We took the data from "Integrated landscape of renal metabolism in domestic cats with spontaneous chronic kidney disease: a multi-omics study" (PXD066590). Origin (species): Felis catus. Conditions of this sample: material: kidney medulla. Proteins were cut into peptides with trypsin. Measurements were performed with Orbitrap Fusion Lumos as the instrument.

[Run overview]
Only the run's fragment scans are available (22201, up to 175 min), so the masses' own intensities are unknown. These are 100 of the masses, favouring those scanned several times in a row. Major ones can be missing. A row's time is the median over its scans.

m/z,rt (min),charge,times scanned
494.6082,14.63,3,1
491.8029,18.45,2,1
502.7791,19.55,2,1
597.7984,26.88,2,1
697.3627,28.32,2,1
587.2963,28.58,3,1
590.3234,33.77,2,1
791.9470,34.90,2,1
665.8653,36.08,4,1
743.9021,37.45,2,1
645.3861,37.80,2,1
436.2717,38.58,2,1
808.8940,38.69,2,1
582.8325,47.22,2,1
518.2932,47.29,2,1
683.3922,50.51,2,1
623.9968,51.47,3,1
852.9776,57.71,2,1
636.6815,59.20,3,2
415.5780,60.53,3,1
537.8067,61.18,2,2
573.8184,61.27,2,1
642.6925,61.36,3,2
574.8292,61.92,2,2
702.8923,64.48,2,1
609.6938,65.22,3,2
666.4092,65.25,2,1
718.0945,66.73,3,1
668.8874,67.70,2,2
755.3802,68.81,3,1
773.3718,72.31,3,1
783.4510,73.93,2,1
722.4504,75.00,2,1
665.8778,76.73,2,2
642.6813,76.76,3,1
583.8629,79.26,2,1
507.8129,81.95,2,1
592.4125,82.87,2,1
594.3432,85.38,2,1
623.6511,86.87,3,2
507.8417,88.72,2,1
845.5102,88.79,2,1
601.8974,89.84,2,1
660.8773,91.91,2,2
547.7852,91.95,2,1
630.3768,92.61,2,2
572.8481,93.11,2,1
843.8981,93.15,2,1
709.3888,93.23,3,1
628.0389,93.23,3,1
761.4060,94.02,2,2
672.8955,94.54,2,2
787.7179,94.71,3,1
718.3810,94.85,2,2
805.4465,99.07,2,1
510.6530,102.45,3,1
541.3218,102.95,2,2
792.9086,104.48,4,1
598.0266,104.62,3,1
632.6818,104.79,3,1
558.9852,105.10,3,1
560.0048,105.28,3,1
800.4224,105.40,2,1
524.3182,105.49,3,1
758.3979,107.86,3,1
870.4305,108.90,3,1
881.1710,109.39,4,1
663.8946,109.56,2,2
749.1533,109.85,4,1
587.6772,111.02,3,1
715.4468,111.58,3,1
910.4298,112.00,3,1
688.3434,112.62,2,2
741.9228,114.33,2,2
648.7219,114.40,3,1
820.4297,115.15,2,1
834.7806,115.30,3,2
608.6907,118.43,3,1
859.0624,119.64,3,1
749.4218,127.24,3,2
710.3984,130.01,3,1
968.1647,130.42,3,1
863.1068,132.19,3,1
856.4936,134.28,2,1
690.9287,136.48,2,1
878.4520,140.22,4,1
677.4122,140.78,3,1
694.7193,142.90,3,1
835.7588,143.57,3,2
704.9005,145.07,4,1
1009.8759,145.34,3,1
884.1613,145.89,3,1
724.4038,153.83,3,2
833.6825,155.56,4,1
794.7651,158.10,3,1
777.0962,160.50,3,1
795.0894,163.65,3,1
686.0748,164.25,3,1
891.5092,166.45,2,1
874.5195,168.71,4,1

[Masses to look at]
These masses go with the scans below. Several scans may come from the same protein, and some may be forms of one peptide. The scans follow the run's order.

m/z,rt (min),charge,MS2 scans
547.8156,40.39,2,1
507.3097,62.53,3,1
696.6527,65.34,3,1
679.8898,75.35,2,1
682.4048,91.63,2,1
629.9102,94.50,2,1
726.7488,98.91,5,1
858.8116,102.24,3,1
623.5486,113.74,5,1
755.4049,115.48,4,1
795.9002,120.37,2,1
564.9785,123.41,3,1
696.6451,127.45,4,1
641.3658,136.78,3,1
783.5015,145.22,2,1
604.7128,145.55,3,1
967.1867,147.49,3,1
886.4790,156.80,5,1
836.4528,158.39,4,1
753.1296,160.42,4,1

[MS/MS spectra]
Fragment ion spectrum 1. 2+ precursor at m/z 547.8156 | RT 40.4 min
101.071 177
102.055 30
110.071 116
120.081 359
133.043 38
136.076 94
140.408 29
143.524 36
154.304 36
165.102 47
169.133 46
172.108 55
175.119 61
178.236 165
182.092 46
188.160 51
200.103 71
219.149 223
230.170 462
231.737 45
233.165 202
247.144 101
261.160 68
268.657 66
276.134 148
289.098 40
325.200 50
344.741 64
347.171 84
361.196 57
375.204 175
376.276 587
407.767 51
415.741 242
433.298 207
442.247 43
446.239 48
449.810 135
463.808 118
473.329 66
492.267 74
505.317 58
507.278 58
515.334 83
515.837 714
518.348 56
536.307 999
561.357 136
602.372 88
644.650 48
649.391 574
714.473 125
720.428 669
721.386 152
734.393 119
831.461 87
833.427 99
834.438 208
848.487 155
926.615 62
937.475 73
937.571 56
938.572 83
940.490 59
What each peak is:
376.276: y1
536.307: y2
649.391: y3
720.428: y4
848.487: y5
247.144: b2
375.204: b3
446.239: b4
831.461: y5-NH3
219.149: a2
172.108: internal QA-CO
200.103: internal QA
276.134: internal FQ
347.171: internal FQA
101.071: Q immonium
120.081: F immonium
133.043: C(cam) immonium
230.170: cleaved tag
Shortlist: {"VFQALC[Carbamidomethyl]K[TMT6plex]": "98%"}
From: Solute carrier family 12 member 1 (SLC12A1, A0ABI7XXG8)

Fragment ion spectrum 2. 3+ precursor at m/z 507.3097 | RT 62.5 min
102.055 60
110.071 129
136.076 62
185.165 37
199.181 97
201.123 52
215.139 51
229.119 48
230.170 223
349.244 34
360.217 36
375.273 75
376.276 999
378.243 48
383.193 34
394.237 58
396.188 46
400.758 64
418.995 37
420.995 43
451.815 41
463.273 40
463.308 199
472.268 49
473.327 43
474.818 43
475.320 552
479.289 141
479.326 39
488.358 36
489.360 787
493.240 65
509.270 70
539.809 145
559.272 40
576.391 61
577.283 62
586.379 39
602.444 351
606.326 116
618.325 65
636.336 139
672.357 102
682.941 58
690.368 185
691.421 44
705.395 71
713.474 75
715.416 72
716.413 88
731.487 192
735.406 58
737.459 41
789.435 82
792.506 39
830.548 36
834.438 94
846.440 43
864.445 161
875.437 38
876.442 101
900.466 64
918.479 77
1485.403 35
What each peak is:
376.276: y1
489.360: y2
602.444: y3
731.487: y4
789.435: b5
918.479: b6
713.474: y4-H2O
900.466: b6-H2O
102.055: E immonium
136.076: Y immonium
230.170: cleaved tag
Shortlist: {"[TMT6plex]-LYPDAEIIK[TMT6plex]": "95%"}
From: Nuclear receptor binding SET domain protein 3 (NSD3, A0ABI7Y5M2)

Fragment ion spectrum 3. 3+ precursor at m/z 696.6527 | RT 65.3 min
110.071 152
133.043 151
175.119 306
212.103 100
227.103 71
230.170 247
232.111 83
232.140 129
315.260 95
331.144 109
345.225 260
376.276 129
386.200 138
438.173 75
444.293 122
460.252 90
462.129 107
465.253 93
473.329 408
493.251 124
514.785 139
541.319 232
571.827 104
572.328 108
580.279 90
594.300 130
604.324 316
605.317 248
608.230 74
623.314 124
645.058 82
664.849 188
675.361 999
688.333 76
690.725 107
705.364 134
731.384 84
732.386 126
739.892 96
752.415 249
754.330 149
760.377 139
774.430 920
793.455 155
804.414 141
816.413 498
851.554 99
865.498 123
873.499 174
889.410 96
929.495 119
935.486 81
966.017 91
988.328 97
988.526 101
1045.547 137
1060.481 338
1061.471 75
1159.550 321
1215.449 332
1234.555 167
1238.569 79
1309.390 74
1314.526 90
What each peak is:
175.119: y1
232.140: y2
345.225: y3
444.293: y4
604.324: y5
675.361: y6
774.430: y7
873.499: y8
988.526: y9
1045.547: y10
493.251: b4
594.300: b5
754.330: b6
1215.449: b10
608.230: b10²⁺
1314.526: b11
331.144: internal VAC[Carbamidomethyl]
462.129: internal C[Carbamidomethyl]EGD
110.071: H immonium
133.043: C(cam) immonium
Shortlist: {"NLHQTC[Carbamidomethyl]C[Carbamidomethyl]EGDVVAC[Carbamidomethyl]VLGR": "99%"}
From: Albumin domain-containing protein (LOC101095098, A0ABI7XF01)

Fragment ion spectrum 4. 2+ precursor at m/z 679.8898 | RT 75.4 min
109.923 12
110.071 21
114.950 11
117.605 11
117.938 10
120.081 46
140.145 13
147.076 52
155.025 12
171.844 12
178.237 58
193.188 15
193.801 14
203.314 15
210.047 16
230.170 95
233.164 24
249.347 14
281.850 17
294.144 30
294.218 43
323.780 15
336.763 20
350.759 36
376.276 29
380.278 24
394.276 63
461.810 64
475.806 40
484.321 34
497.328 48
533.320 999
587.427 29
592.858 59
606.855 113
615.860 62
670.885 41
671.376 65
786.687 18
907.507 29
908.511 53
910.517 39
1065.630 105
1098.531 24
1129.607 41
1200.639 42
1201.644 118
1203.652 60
What each peak is:
147.076: y1
294.144: y2
587.427: b1
475.806: b4²⁺
1065.630: b5
533.320: b5²⁺
606.855: b6²⁺
670.885: p-H2O²⁺
671.376: p-NH3²⁺
120.081: F immonium
230.170: cleaved tag
Shortlist: {"[TMT6plex]-K[TMT6plex]LSYDFQ": "80%"}
From: Tryptophan--tRNA ligase, cytoplasmic (WARS1, A0ABI7XNA1), if the peptide is right

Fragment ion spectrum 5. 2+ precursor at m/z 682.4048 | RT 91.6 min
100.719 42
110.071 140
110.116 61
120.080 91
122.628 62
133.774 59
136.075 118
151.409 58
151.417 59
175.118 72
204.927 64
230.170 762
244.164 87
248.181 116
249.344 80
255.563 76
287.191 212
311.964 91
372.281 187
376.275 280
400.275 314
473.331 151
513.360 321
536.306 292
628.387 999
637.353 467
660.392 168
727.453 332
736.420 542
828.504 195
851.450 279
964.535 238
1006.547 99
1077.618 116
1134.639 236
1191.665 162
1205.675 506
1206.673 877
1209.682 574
What each peak is:
376.275: y1
536.306: y2
637.353: y3
736.420: y4
851.450: y5
964.535: y6
1077.618: y7
287.191: b1
400.275: b2
513.360: b3
628.387: b4
727.453: b5
828.504: b6
372.281: a2
230.170: cleaved tag
Shortlist: {"[TMT6plex]-GLLDVTC[Carbamidomethyl]K[TMT6plex]": "99%"}
From: S-phase kinase-associated protein 1 (SKP1, A0ABI7Z9Y1)

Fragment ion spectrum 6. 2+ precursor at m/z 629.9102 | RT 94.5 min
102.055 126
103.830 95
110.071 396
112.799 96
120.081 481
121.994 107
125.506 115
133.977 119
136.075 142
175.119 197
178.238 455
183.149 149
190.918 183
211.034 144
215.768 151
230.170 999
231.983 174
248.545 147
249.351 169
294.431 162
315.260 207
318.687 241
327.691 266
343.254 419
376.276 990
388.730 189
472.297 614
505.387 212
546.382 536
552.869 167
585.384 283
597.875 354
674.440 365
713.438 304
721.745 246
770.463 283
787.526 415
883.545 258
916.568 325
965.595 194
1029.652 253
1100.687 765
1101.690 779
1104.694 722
What each peak is:
376.276: y1
546.382: y3
674.440: y4
787.526: y5
916.568: y6
343.254: b1
472.297: b2
585.384: b3
713.438: b4
770.463: b5
883.545: b6
315.260: a1
102.055: E immonium
230.170: cleaved tag
Shortlist: {"[TMT6plex]-LELQGIK[TMT6plex]": "99%"}
From: VOC domain-containing protein (CALB2, A0ABI8ANG1)

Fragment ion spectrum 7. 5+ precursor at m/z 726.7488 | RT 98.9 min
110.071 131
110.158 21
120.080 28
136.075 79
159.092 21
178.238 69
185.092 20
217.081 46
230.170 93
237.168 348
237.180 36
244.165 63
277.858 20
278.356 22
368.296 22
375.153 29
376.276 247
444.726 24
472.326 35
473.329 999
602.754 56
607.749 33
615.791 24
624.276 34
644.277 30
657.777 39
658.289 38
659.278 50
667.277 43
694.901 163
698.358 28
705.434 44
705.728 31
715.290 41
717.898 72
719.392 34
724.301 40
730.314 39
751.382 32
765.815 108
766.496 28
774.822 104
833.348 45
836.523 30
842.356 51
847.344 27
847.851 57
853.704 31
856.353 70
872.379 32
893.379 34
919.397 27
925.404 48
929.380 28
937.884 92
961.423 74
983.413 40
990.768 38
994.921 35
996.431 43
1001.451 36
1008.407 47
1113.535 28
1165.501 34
What each peak is:
376.276: y1
473.329: y2
237.168: y2²⁺
217.081: b2
375.153: b4
659.278: b6
730.314: b7
893.379: b8
1008.407: b9
667.277: b12²⁺
724.301: b13²⁺
774.822: b14²⁺
856.353: b15²⁺
937.884: b16²⁺
996.431: b26³⁺
607.749: b11-H2O²⁺
715.290: b13-H2O²⁺
765.815: b14-H2O²⁺
847.344: b15-H2O²⁺
929.380: b16-NH3²⁺
110.071: H immonium
120.080: F immonium
136.075: Y immonium
230.170: cleaved tag
Shortlist: {"TDASFHAYDSHTNTYYLQTFGHNTVDAVPK[TMT6plex]": "90%"}
From: Solute carrier family 12 member 1 (SLC12A1, A0ABI7XXG8)

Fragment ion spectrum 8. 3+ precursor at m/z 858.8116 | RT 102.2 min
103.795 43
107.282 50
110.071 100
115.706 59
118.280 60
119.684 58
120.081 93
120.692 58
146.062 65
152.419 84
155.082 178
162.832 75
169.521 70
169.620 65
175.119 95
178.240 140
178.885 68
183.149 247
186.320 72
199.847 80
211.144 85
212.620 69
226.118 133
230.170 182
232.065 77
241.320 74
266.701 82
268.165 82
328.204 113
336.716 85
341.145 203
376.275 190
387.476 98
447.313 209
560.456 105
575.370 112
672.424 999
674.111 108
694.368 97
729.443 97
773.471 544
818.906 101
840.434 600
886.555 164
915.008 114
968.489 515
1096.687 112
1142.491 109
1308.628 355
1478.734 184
What each peak is:
376.275: y1
447.313: y2
575.370: y3
672.424: y4
336.716: y4²⁺
773.471: y5
886.555: y6
1096.687: y8
840.434: b8
968.489: b9
1308.628: b13
1478.734: b15
328.204: y4-NH3²⁺
155.082: internal PG
183.149: internal PL-CO
211.144: internal PL
226.118: internal QP
268.165: internal LGP
341.145: internal DQP
230.170: cleaved tag
Shortlist: {"NLRVNAGDQPGADLGPLITPQAK[TMT6plex]": "90%"}
From: methylmalonate-semialdehyde dehydrogenase (CoA acylating) (ALDH6A1, A0ABI8AAA9)

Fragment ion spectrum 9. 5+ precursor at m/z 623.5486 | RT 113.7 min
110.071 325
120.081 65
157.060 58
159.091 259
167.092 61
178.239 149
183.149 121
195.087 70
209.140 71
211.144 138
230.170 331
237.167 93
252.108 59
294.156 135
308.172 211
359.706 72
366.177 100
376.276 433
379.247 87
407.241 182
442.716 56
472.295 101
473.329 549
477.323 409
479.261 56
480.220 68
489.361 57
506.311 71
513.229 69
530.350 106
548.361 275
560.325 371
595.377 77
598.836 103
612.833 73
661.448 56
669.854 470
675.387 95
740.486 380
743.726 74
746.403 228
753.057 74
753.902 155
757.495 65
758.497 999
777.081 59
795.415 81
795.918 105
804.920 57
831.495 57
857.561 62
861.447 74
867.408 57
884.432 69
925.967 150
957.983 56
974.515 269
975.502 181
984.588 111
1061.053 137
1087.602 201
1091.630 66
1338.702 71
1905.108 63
What each peak is:
376.276: y1
477.323: y2
548.361: y3
661.448: y4
758.497: y5
857.561: y6
560.325: b3
746.403: b4
974.515: b6
1087.602: b7
612.833: b8²⁺
1338.702: b9
669.854: b9²⁺
479.261: b10³⁺
753.902: b11²⁺
861.447: b13²⁺
925.967: b14²⁺
975.502: b15²⁺
753.057: b18³⁺
530.350: y3-H2O
740.486: y5-H2O
795.415: b12-H2O²⁺
167.092: internal GH-CO
183.149: internal PL-CO
195.087: internal GH
211.144: internal PL
252.108: internal HN
294.156: internal GHV
308.172: internal IGH
366.177: internal DIH
407.241: internal VIGH
480.220: internal DIHN
513.229: internal PATNE
110.071: H immonium
159.091: W immonium
230.170: cleaved tag
795.918: b12-H2O²⁺ 13C
Shortlist: {"SDK[TMT6plex]WIDIHNPATNEVIGHVPLATK[TMT6plex]": "99%"}
From: methylmalonate-semialdehyde dehydrogenase (CoA acylating) (ALDH6A1, A0ABI8AAA9)

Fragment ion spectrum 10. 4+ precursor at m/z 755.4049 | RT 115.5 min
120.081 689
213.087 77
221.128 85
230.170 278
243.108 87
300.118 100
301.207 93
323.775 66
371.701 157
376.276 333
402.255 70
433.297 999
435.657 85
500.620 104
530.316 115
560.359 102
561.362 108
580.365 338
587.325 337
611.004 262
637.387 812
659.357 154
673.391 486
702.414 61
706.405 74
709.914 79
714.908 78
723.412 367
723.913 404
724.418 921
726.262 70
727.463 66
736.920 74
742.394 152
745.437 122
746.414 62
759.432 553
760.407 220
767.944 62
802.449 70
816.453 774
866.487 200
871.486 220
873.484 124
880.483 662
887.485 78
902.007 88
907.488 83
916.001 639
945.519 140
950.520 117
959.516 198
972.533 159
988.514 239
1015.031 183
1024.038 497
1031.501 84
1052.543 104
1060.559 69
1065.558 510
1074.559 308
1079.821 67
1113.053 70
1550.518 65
What each peak is:
376.276: y1
433.297: y2
580.365: y3
637.387: y4
724.418: y5
871.486: y6
972.533: y7
301.207: b1
402.255: b2
530.316: b3
659.357: b4
760.407: b5
873.484: b6
988.514: b7
673.391: b8²⁺
723.913: b9²⁺
759.432: b10²⁺
816.453: b11²⁺
880.483: b12²⁺
916.001: b13²⁺
959.516: b14²⁺
1024.038: b15²⁺
1074.559: b16²⁺
706.405: y5-H2O
742.394: b5-H2O
714.908: b9-H2O²⁺
907.488: b13-NH3²⁺
950.520: b14-H2O²⁺
1015.031: b15-H2O²⁺
1065.558: b16-H2O²⁺
243.108: internal NQ
120.081: F immonium
230.170: cleaved tag
Shortlist: {"[TMT6plex]-ATQETIDK[TMT6plex]TANQASETFSGFGK[TMT6plex]": "99%"}
From: Adipogenesis regulatory factor (ADIRF, A0ABI7WPW1)

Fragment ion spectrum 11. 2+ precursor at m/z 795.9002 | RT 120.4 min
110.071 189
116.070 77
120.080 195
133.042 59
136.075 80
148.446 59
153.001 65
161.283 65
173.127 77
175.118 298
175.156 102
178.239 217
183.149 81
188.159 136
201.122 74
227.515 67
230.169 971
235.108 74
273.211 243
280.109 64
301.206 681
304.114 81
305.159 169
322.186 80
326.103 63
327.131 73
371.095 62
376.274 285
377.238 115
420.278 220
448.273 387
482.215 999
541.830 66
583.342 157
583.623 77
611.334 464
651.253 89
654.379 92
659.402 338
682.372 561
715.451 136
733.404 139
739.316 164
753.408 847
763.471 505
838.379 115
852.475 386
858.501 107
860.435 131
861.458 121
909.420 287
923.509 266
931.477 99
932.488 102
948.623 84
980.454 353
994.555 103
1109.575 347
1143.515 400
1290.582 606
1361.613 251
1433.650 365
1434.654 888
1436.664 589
What each peak is:
175.118: y1
322.186: y2
482.215: y3
739.316: y6
838.379: y7
909.420: y8
980.454: y9
1143.515: y10
1290.582: y11
301.206: b1
448.273: b2
611.334: b3
682.372: b4
753.408: b5
852.475: b6
923.509: b7
994.555: b8
1109.575: b9
305.159: y2-NH3
651.253: y5-NH3
273.211: a1
420.278: a2
583.342: a3
654.379: a4
235.108: internal YA
120.080: F immonium
133.042: C(cam) immonium
136.075: Y immonium
230.169: cleaved tag
Shortlist: {"[TMT6plex]-AFYAAVAADC[Carbamidomethyl]FR": "99%"}
From: Solute carrier family 12 member 1 (SLC12A1, A0ABI7XXG8)

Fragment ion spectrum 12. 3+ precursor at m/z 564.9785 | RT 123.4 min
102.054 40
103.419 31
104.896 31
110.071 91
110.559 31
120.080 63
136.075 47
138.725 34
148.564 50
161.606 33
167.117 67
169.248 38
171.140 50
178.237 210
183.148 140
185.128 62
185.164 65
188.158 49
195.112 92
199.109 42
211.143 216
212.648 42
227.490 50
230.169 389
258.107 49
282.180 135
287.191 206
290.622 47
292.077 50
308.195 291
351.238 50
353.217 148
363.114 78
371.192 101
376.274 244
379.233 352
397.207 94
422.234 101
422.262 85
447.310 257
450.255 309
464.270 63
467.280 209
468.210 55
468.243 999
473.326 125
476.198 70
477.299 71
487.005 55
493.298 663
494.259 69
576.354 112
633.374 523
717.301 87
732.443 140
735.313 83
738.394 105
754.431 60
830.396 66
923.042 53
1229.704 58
What each peak is:
376.274: y1
447.310: y2
576.354: y3
633.374: y4
732.443: y5
292.077: b2
363.114: b3
476.198: b4
735.313: b7
717.301: b7-H2O
258.107: internal GEA
102.054: E immonium
230.169: cleaved tag
Shortlist: {"C[Carbamidomethyl]MALSTAILVGEAK[TMT6plex]": "99%"}
From: methylmalonate-semialdehyde dehydrogenase (CoA acylating) (ALDH6A1, A0ABI8AAA9)

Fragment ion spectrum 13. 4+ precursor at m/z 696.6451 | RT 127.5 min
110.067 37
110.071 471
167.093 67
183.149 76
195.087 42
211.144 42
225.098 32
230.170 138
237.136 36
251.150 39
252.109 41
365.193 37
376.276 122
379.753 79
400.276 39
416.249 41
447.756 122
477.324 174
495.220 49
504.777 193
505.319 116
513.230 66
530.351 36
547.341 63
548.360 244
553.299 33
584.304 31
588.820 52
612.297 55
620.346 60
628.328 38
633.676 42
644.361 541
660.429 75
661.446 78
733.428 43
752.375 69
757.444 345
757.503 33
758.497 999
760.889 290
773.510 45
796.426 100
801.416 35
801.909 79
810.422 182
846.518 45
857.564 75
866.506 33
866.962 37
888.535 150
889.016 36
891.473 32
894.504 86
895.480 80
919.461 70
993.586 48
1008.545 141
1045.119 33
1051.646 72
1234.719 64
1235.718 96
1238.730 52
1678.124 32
Relative to scan 9, the neutral mass is about 330.16 Da lighter. The peaks in common include scan 9's y1, y2, y3, y4, y5 and y6. Moved by the same mass, divided by the ion's charge: scan 9's b4 to 416.249 (b1 here), b6 to 644.361 (b3 here), b7 to 757.444 (b4 here), b8²⁺ to 447.756 (b5²⁺ here), b9 to 1008.545 (b6 here).
What each peak is:
376.276: y1
477.324: y2
548.360: y3
661.446: y4
758.497: y5
379.753: y5²⁺
857.564: y6
1051.646: y8
416.249: b1
644.361: b3
757.444: b4
894.504: b5
447.756: b5²⁺
1008.545: b6
504.777: b6²⁺
553.299: b7²⁺
588.820: b8²⁺
760.889: b11²⁺
810.422: b12²⁺
866.962: b13²⁺
895.480: b14²⁺
530.351: y3-H2O
752.375: b11-NH3²⁺
801.416: b12-H2O²⁺
801.909: b12-NH3²⁺
866.506: a5
167.093: internal GH-CO
183.149: internal PL-CO
195.087: internal GH
211.144: internal PL
237.136: internal HV
251.150: internal IH
252.109: internal HN
365.193: internal IHN
513.230: internal PATNE
612.297: internal PATNEV
110.071: H immonium
230.170: cleaved tag
Shortlist: {"[TMT6plex]-WIDIHNPATNEVIGHVPLATK[TMT6plex]": "99%"}
From: methylmalonate-semialdehyde dehydrogenase (CoA acylating) (ALDH6A1, A0ABI8AAA9)
Probably co-isolated: [TMT6plex]-GLFIIDEK[TMT6plex] (2+, m/z 696.93): b2 400.276, y2 505.319, b3 547.341, y3 620.346, b4 660.429, y4 733.428, b5 773.510, y5 846.518, b6 888.535, y6 993.586

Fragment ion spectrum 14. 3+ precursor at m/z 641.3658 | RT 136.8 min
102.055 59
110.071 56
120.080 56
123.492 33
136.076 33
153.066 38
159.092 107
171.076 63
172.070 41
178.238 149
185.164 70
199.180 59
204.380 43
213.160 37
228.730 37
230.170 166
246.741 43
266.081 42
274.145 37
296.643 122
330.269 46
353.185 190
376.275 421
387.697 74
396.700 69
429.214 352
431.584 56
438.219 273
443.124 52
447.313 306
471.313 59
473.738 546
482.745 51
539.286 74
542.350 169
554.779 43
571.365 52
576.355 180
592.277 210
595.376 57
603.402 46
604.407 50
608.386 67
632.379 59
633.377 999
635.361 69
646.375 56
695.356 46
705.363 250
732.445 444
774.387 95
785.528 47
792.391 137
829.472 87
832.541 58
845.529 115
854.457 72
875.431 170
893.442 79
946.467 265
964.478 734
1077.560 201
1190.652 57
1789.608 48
Against scan 12, the neutral mass is about 229.16 Da heavier. The peaks in common include that scan's y1, y2, y3, y4 and y5. Moved by the same mass: that scan's b3 to 592.277, b4 to 705.363, b7 to 964.478.
What each peak is:
376.275: y1
447.313: y2
576.355: y3
633.377: y4
732.445: y5
845.529: y6
592.277: b3
705.363: b4
792.391: b5
893.442: b6
964.478: b7
1077.560: b8
1190.652: b9
774.387: b5-H2O
875.431: b6-H2O
946.467: b7-H2O
635.361: p-H2O³⁺
185.164: internal LV-CO
213.160: internal LV
102.055: E immonium
230.170: cleaved tag
Shortlist: {"[TMT6plex]-C[Carbamidomethyl]MALSTAILVGEAK[TMT6plex]": "99%"}
From: methylmalonate-semialdehyde dehydrogenase (CoA acylating) (ALDH6A1, A0ABI8AAA9)

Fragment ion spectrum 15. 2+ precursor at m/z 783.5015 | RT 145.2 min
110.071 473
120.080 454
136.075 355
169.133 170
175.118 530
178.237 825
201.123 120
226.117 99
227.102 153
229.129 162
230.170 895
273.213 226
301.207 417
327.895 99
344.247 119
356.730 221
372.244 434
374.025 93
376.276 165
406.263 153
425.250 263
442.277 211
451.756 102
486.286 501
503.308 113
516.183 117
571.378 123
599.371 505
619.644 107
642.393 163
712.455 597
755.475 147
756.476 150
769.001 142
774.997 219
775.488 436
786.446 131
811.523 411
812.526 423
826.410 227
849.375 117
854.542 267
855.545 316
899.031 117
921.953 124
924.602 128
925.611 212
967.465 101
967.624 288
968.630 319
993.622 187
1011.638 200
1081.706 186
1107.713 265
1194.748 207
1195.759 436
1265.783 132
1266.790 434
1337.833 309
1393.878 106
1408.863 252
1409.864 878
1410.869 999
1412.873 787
What each peak is:
175.118: y1
442.277: y4
642.393: y6
755.475: y7
854.542: y8
967.624: y9
1194.748: y11
1265.783: y12
301.207: b1
372.244: b2
486.286: b3
599.371: b4
712.455: b5
811.523: b6
924.602: b7
1011.638: b8
229.129: y2-NH3
425.250: y4-NH3
993.622: b8-H2O
273.213: a1
344.247: a2
571.378: a4
230.170: cleaved tag
812.526: b6 13C
968.630: y9 13C
Shortlist: {"[TMT6plex]-AANLIVLSLPVAR": "99%"}
From: Solute carrier family 12 member 1 (SLC12A1, A0ABI7XXG8)

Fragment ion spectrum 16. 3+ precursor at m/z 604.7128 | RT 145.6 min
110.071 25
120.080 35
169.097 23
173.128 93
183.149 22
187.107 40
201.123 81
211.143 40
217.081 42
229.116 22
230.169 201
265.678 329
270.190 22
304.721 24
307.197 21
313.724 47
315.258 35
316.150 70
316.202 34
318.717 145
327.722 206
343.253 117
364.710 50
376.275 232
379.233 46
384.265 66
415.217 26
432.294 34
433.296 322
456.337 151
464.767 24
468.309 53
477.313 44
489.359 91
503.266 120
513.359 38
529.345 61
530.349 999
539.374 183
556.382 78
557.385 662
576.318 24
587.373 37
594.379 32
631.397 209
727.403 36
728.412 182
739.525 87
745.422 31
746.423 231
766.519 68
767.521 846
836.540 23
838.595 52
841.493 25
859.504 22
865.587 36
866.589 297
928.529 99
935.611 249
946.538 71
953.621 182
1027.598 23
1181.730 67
What each peak is:
376.275: y1
433.296: y2
530.349: y3
265.678: y3²⁺
631.397: y4
316.202: y4²⁺
746.423: y5
859.504: y6
946.538: y7
343.253: b1
456.337: b2
557.385: b3
767.521: b5
866.589: b6
953.621: b7
1181.730: b9
307.197: y4-H2O²⁺
728.412: y5-H2O
364.710: y5-H2O²⁺
841.493: y6-H2O
928.529: y7-H2O
464.767: y7-H2O²⁺
1027.598: y8-H2O
539.374: b3-H2O
935.611: b7-H2O
315.258: a1
739.525: a5
838.595: a6
169.097: internal VS-H2O
173.128: internal SL-CO
183.149: internal PL-CO
187.107: internal VS
201.123: internal SL
211.143: internal PL
217.081: internal DT
229.116: internal LD
316.150: internal SLD
415.217: internal VSLD
230.169: cleaved tag
Shortlist: {"[TMT6plex]-ILTPLVSLDTPGK[TMT6plex]": "99%"}
From: VOC domain-containing protein (CALB2, A0ABI8ANG1)

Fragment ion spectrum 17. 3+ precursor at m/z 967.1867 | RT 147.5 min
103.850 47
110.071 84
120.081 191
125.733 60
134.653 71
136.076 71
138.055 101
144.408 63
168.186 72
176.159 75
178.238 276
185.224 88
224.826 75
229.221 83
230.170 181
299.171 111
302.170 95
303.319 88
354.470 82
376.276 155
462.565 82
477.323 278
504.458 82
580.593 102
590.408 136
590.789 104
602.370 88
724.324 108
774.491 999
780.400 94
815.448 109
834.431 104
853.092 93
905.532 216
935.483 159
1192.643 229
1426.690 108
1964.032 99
What each peak is:
376.276: y1
477.323: y2
590.408: y3
774.491: y5
905.532: y6
1192.643: y9
299.171: b3
590.789: b11²⁺
302.170: internal TSL
110.071: H immonium
230.170: cleaved tag
Shortlist: {"GLQVVEHAC[Carbamidomethyl]SVTSLLLGETMPSITK[TMT6plex]": "90%"}
From: methylmalonate-semialdehyde dehydrogenase (CoA acylating) (ALDH6A1, A0ABI8AAA9)

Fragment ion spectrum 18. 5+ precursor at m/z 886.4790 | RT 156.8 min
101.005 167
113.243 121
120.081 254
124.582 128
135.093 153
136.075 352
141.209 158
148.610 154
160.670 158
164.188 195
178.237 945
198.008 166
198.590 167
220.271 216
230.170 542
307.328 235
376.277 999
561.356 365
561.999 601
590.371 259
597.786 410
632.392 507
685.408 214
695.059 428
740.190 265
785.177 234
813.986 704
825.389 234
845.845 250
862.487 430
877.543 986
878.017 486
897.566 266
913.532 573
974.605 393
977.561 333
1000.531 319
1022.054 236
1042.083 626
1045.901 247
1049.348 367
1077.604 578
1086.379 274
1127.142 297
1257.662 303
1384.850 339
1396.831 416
What each peak is:
376.277: y1
561.356: y3
632.392: y4
862.487: y6
813.986: b10²⁺
878.017: b12²⁺
913.532: b13²⁺
977.561: b14²⁺
1042.083: b15²⁺
1077.604: b16²⁺
1127.142: b17²⁺
1257.662: y10-H2O
230.170: cleaved tag
Shortlist: {"[TMT6plex]-SLQDLK[TMT6plex]QQVQGAAQEAVTAAGSSAQQVVDQATEAGQK[TMT6plex]": "90%"}
From: Adipogenesis regulatory factor (ADIRF, A0ABI7WPW1)

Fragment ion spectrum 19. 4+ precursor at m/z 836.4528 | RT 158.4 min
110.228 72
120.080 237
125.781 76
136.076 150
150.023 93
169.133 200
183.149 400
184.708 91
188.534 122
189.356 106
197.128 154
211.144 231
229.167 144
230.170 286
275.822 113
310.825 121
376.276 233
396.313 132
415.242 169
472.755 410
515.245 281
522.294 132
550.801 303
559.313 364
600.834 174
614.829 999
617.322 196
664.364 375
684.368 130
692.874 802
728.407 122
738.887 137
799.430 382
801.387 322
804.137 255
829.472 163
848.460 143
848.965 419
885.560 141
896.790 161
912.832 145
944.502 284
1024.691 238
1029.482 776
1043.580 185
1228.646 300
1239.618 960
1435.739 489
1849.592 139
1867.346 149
What each peak is:
801.387: y7
1029.482: y9
515.245: y9²⁺
1239.618: y11
1435.739: y13
617.322: b3
829.472: b5
415.242: b5²⁺
944.502: b6
472.755: b6²⁺
1043.580: b7
522.294: b7²⁺
550.801: b8²⁺
1228.646: b9
614.829: b9²⁺
664.364: b10²⁺
692.874: b11²⁺
799.430: b13²⁺
848.965: b14²⁺
169.133: internal VP-CO
183.149: internal PI-CO
197.128: internal VP
211.144: internal PI
120.080: F immonium
136.076: Y immonium
230.170: cleaved tag
Shortlist: {"[TMT6plex]-YSHLVDVGQVGVNVPIPVPLPMFSFTGSR with an M+1 precursor": "99%"}
From: methylmalonate-semialdehyde dehydrogenase (CoA acylating) (ALDH6A1, A0ABI8AAA9)

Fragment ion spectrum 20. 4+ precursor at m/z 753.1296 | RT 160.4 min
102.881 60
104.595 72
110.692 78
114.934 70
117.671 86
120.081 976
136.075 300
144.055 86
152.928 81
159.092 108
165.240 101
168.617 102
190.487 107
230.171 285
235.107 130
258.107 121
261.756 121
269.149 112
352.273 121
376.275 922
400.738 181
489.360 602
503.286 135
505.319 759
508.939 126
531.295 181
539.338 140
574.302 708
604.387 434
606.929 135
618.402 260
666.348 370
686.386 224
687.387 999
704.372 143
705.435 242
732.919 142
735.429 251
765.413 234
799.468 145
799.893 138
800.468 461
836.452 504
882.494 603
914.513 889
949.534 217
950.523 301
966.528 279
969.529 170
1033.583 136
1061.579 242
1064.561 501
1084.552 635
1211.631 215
What each peak is: no ion series assigned
Shortlist: not identified

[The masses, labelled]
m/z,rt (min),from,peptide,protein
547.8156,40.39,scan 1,VFQALC[Carbamidomethyl]K[TMT6plex],SLC12A1
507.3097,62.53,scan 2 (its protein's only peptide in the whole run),[TMT6plex]-LYPDAEIIK[TMT6plex],NSD3 (rests on one peptide)
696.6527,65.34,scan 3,NLHQTC[Carbamidomethyl]C[Carbamidomethyl]EGDVVAC[Carbamidomethyl]VLGR,Albumin domain-containing protein (A0ABI7XF01)
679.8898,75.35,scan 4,[TMT6plex]-K[TMT6plex]LSYDFQ (uncertain),"WARS1, if the peptide is right"
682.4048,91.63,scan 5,[TMT6plex]-GLLDVTC[Carbamidomethyl]K[TMT6plex],SKP1
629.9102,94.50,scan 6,[TMT6plex]-LELQGIK[TMT6plex],CALB2
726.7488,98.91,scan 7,TDASFHAYDSHTNTYYLQTFGHNTVDAVPK[TMT6plex],SLC12A1
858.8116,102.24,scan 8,NLRVNAGDQPGADLGPLITPQAK[TMT6plex],ALDH6A1
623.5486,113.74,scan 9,SDK[TMT6plex]WIDIHNPATNEVIGHVPLATK[TMT6plex],ALDH6A1
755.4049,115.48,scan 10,[TMT6plex]-ATQETIDK[TMT6plex]TANQASETFSGFGK[TMT6plex],ADIRF
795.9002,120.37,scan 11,[TMT6plex]-AFYAAVAADC[Carbamidomethyl]FR,SLC12A1
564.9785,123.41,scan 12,C[Carbamidomethyl]MALSTAILVGEAK[TMT6plex],ALDH6A1
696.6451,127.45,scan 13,[TMT6plex]-WIDIHNPATNEVIGHVPLATK[TMT6plex],ALDH6A1
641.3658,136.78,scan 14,[TMT6plex]-C[Carbamidomethyl]MALSTAILVGEAK[TMT6plex],ALDH6A1
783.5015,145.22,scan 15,[TMT6plex]-AANLIVLSLPVAR,SLC12A1
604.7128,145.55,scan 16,[TMT6plex]-ILTPLVSLDTPGK[TMT6plex],CALB2
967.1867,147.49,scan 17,GLQVVEHAC[Carbamidomethyl]SVTSLLLGETMPSITK[TMT6plex],ALDH6A1
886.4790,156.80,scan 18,[TMT6plex]-SLQDLK[TMT6plex]QQVQGAAQEAVTAAGSSAQQVVDQATEAGQK[TMT6plex],ADIRF
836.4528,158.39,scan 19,[TMT6plex]-YSHLVDVGQVGVNVPIPVPLPMFSFTGSR with an M+1 precursor,ALDH6A1
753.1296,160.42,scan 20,unassigned,-

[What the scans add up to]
- Scans 1, 7, 11 and 15: 4 peptides of Solute carrier family 12 member 1 (SLC12A1, A0ABI7XXG8). These scans cover residues 82-111, 551-557, 779-790 and 1082-1094 of its 1132 residues.
- Scans 6 and 16: 2 peptides of VOC domain-containing protein (CALB2, A0ABI8ANG1). These scans cover residues 191-197 and 232-244 of its 343 residues.
- Scans 8, 9, 12, 13, 14, 17 and 19: 6 peptides of methylmalonate-semialdehyde dehydrogenase (CoA acylating) (ALDH6A1, A0ABI8AAA9). These scans cover residues 88-111, 176-200, 352-365, 377-399 and 495-523 of its 570 residues.
- Scans 10 and 18: 2 peptides of Adipogenesis regulatory factor (ADIRF, A0ABI7WPW1). These scans cover residues 5-41 and 49-70 of its 76 residues.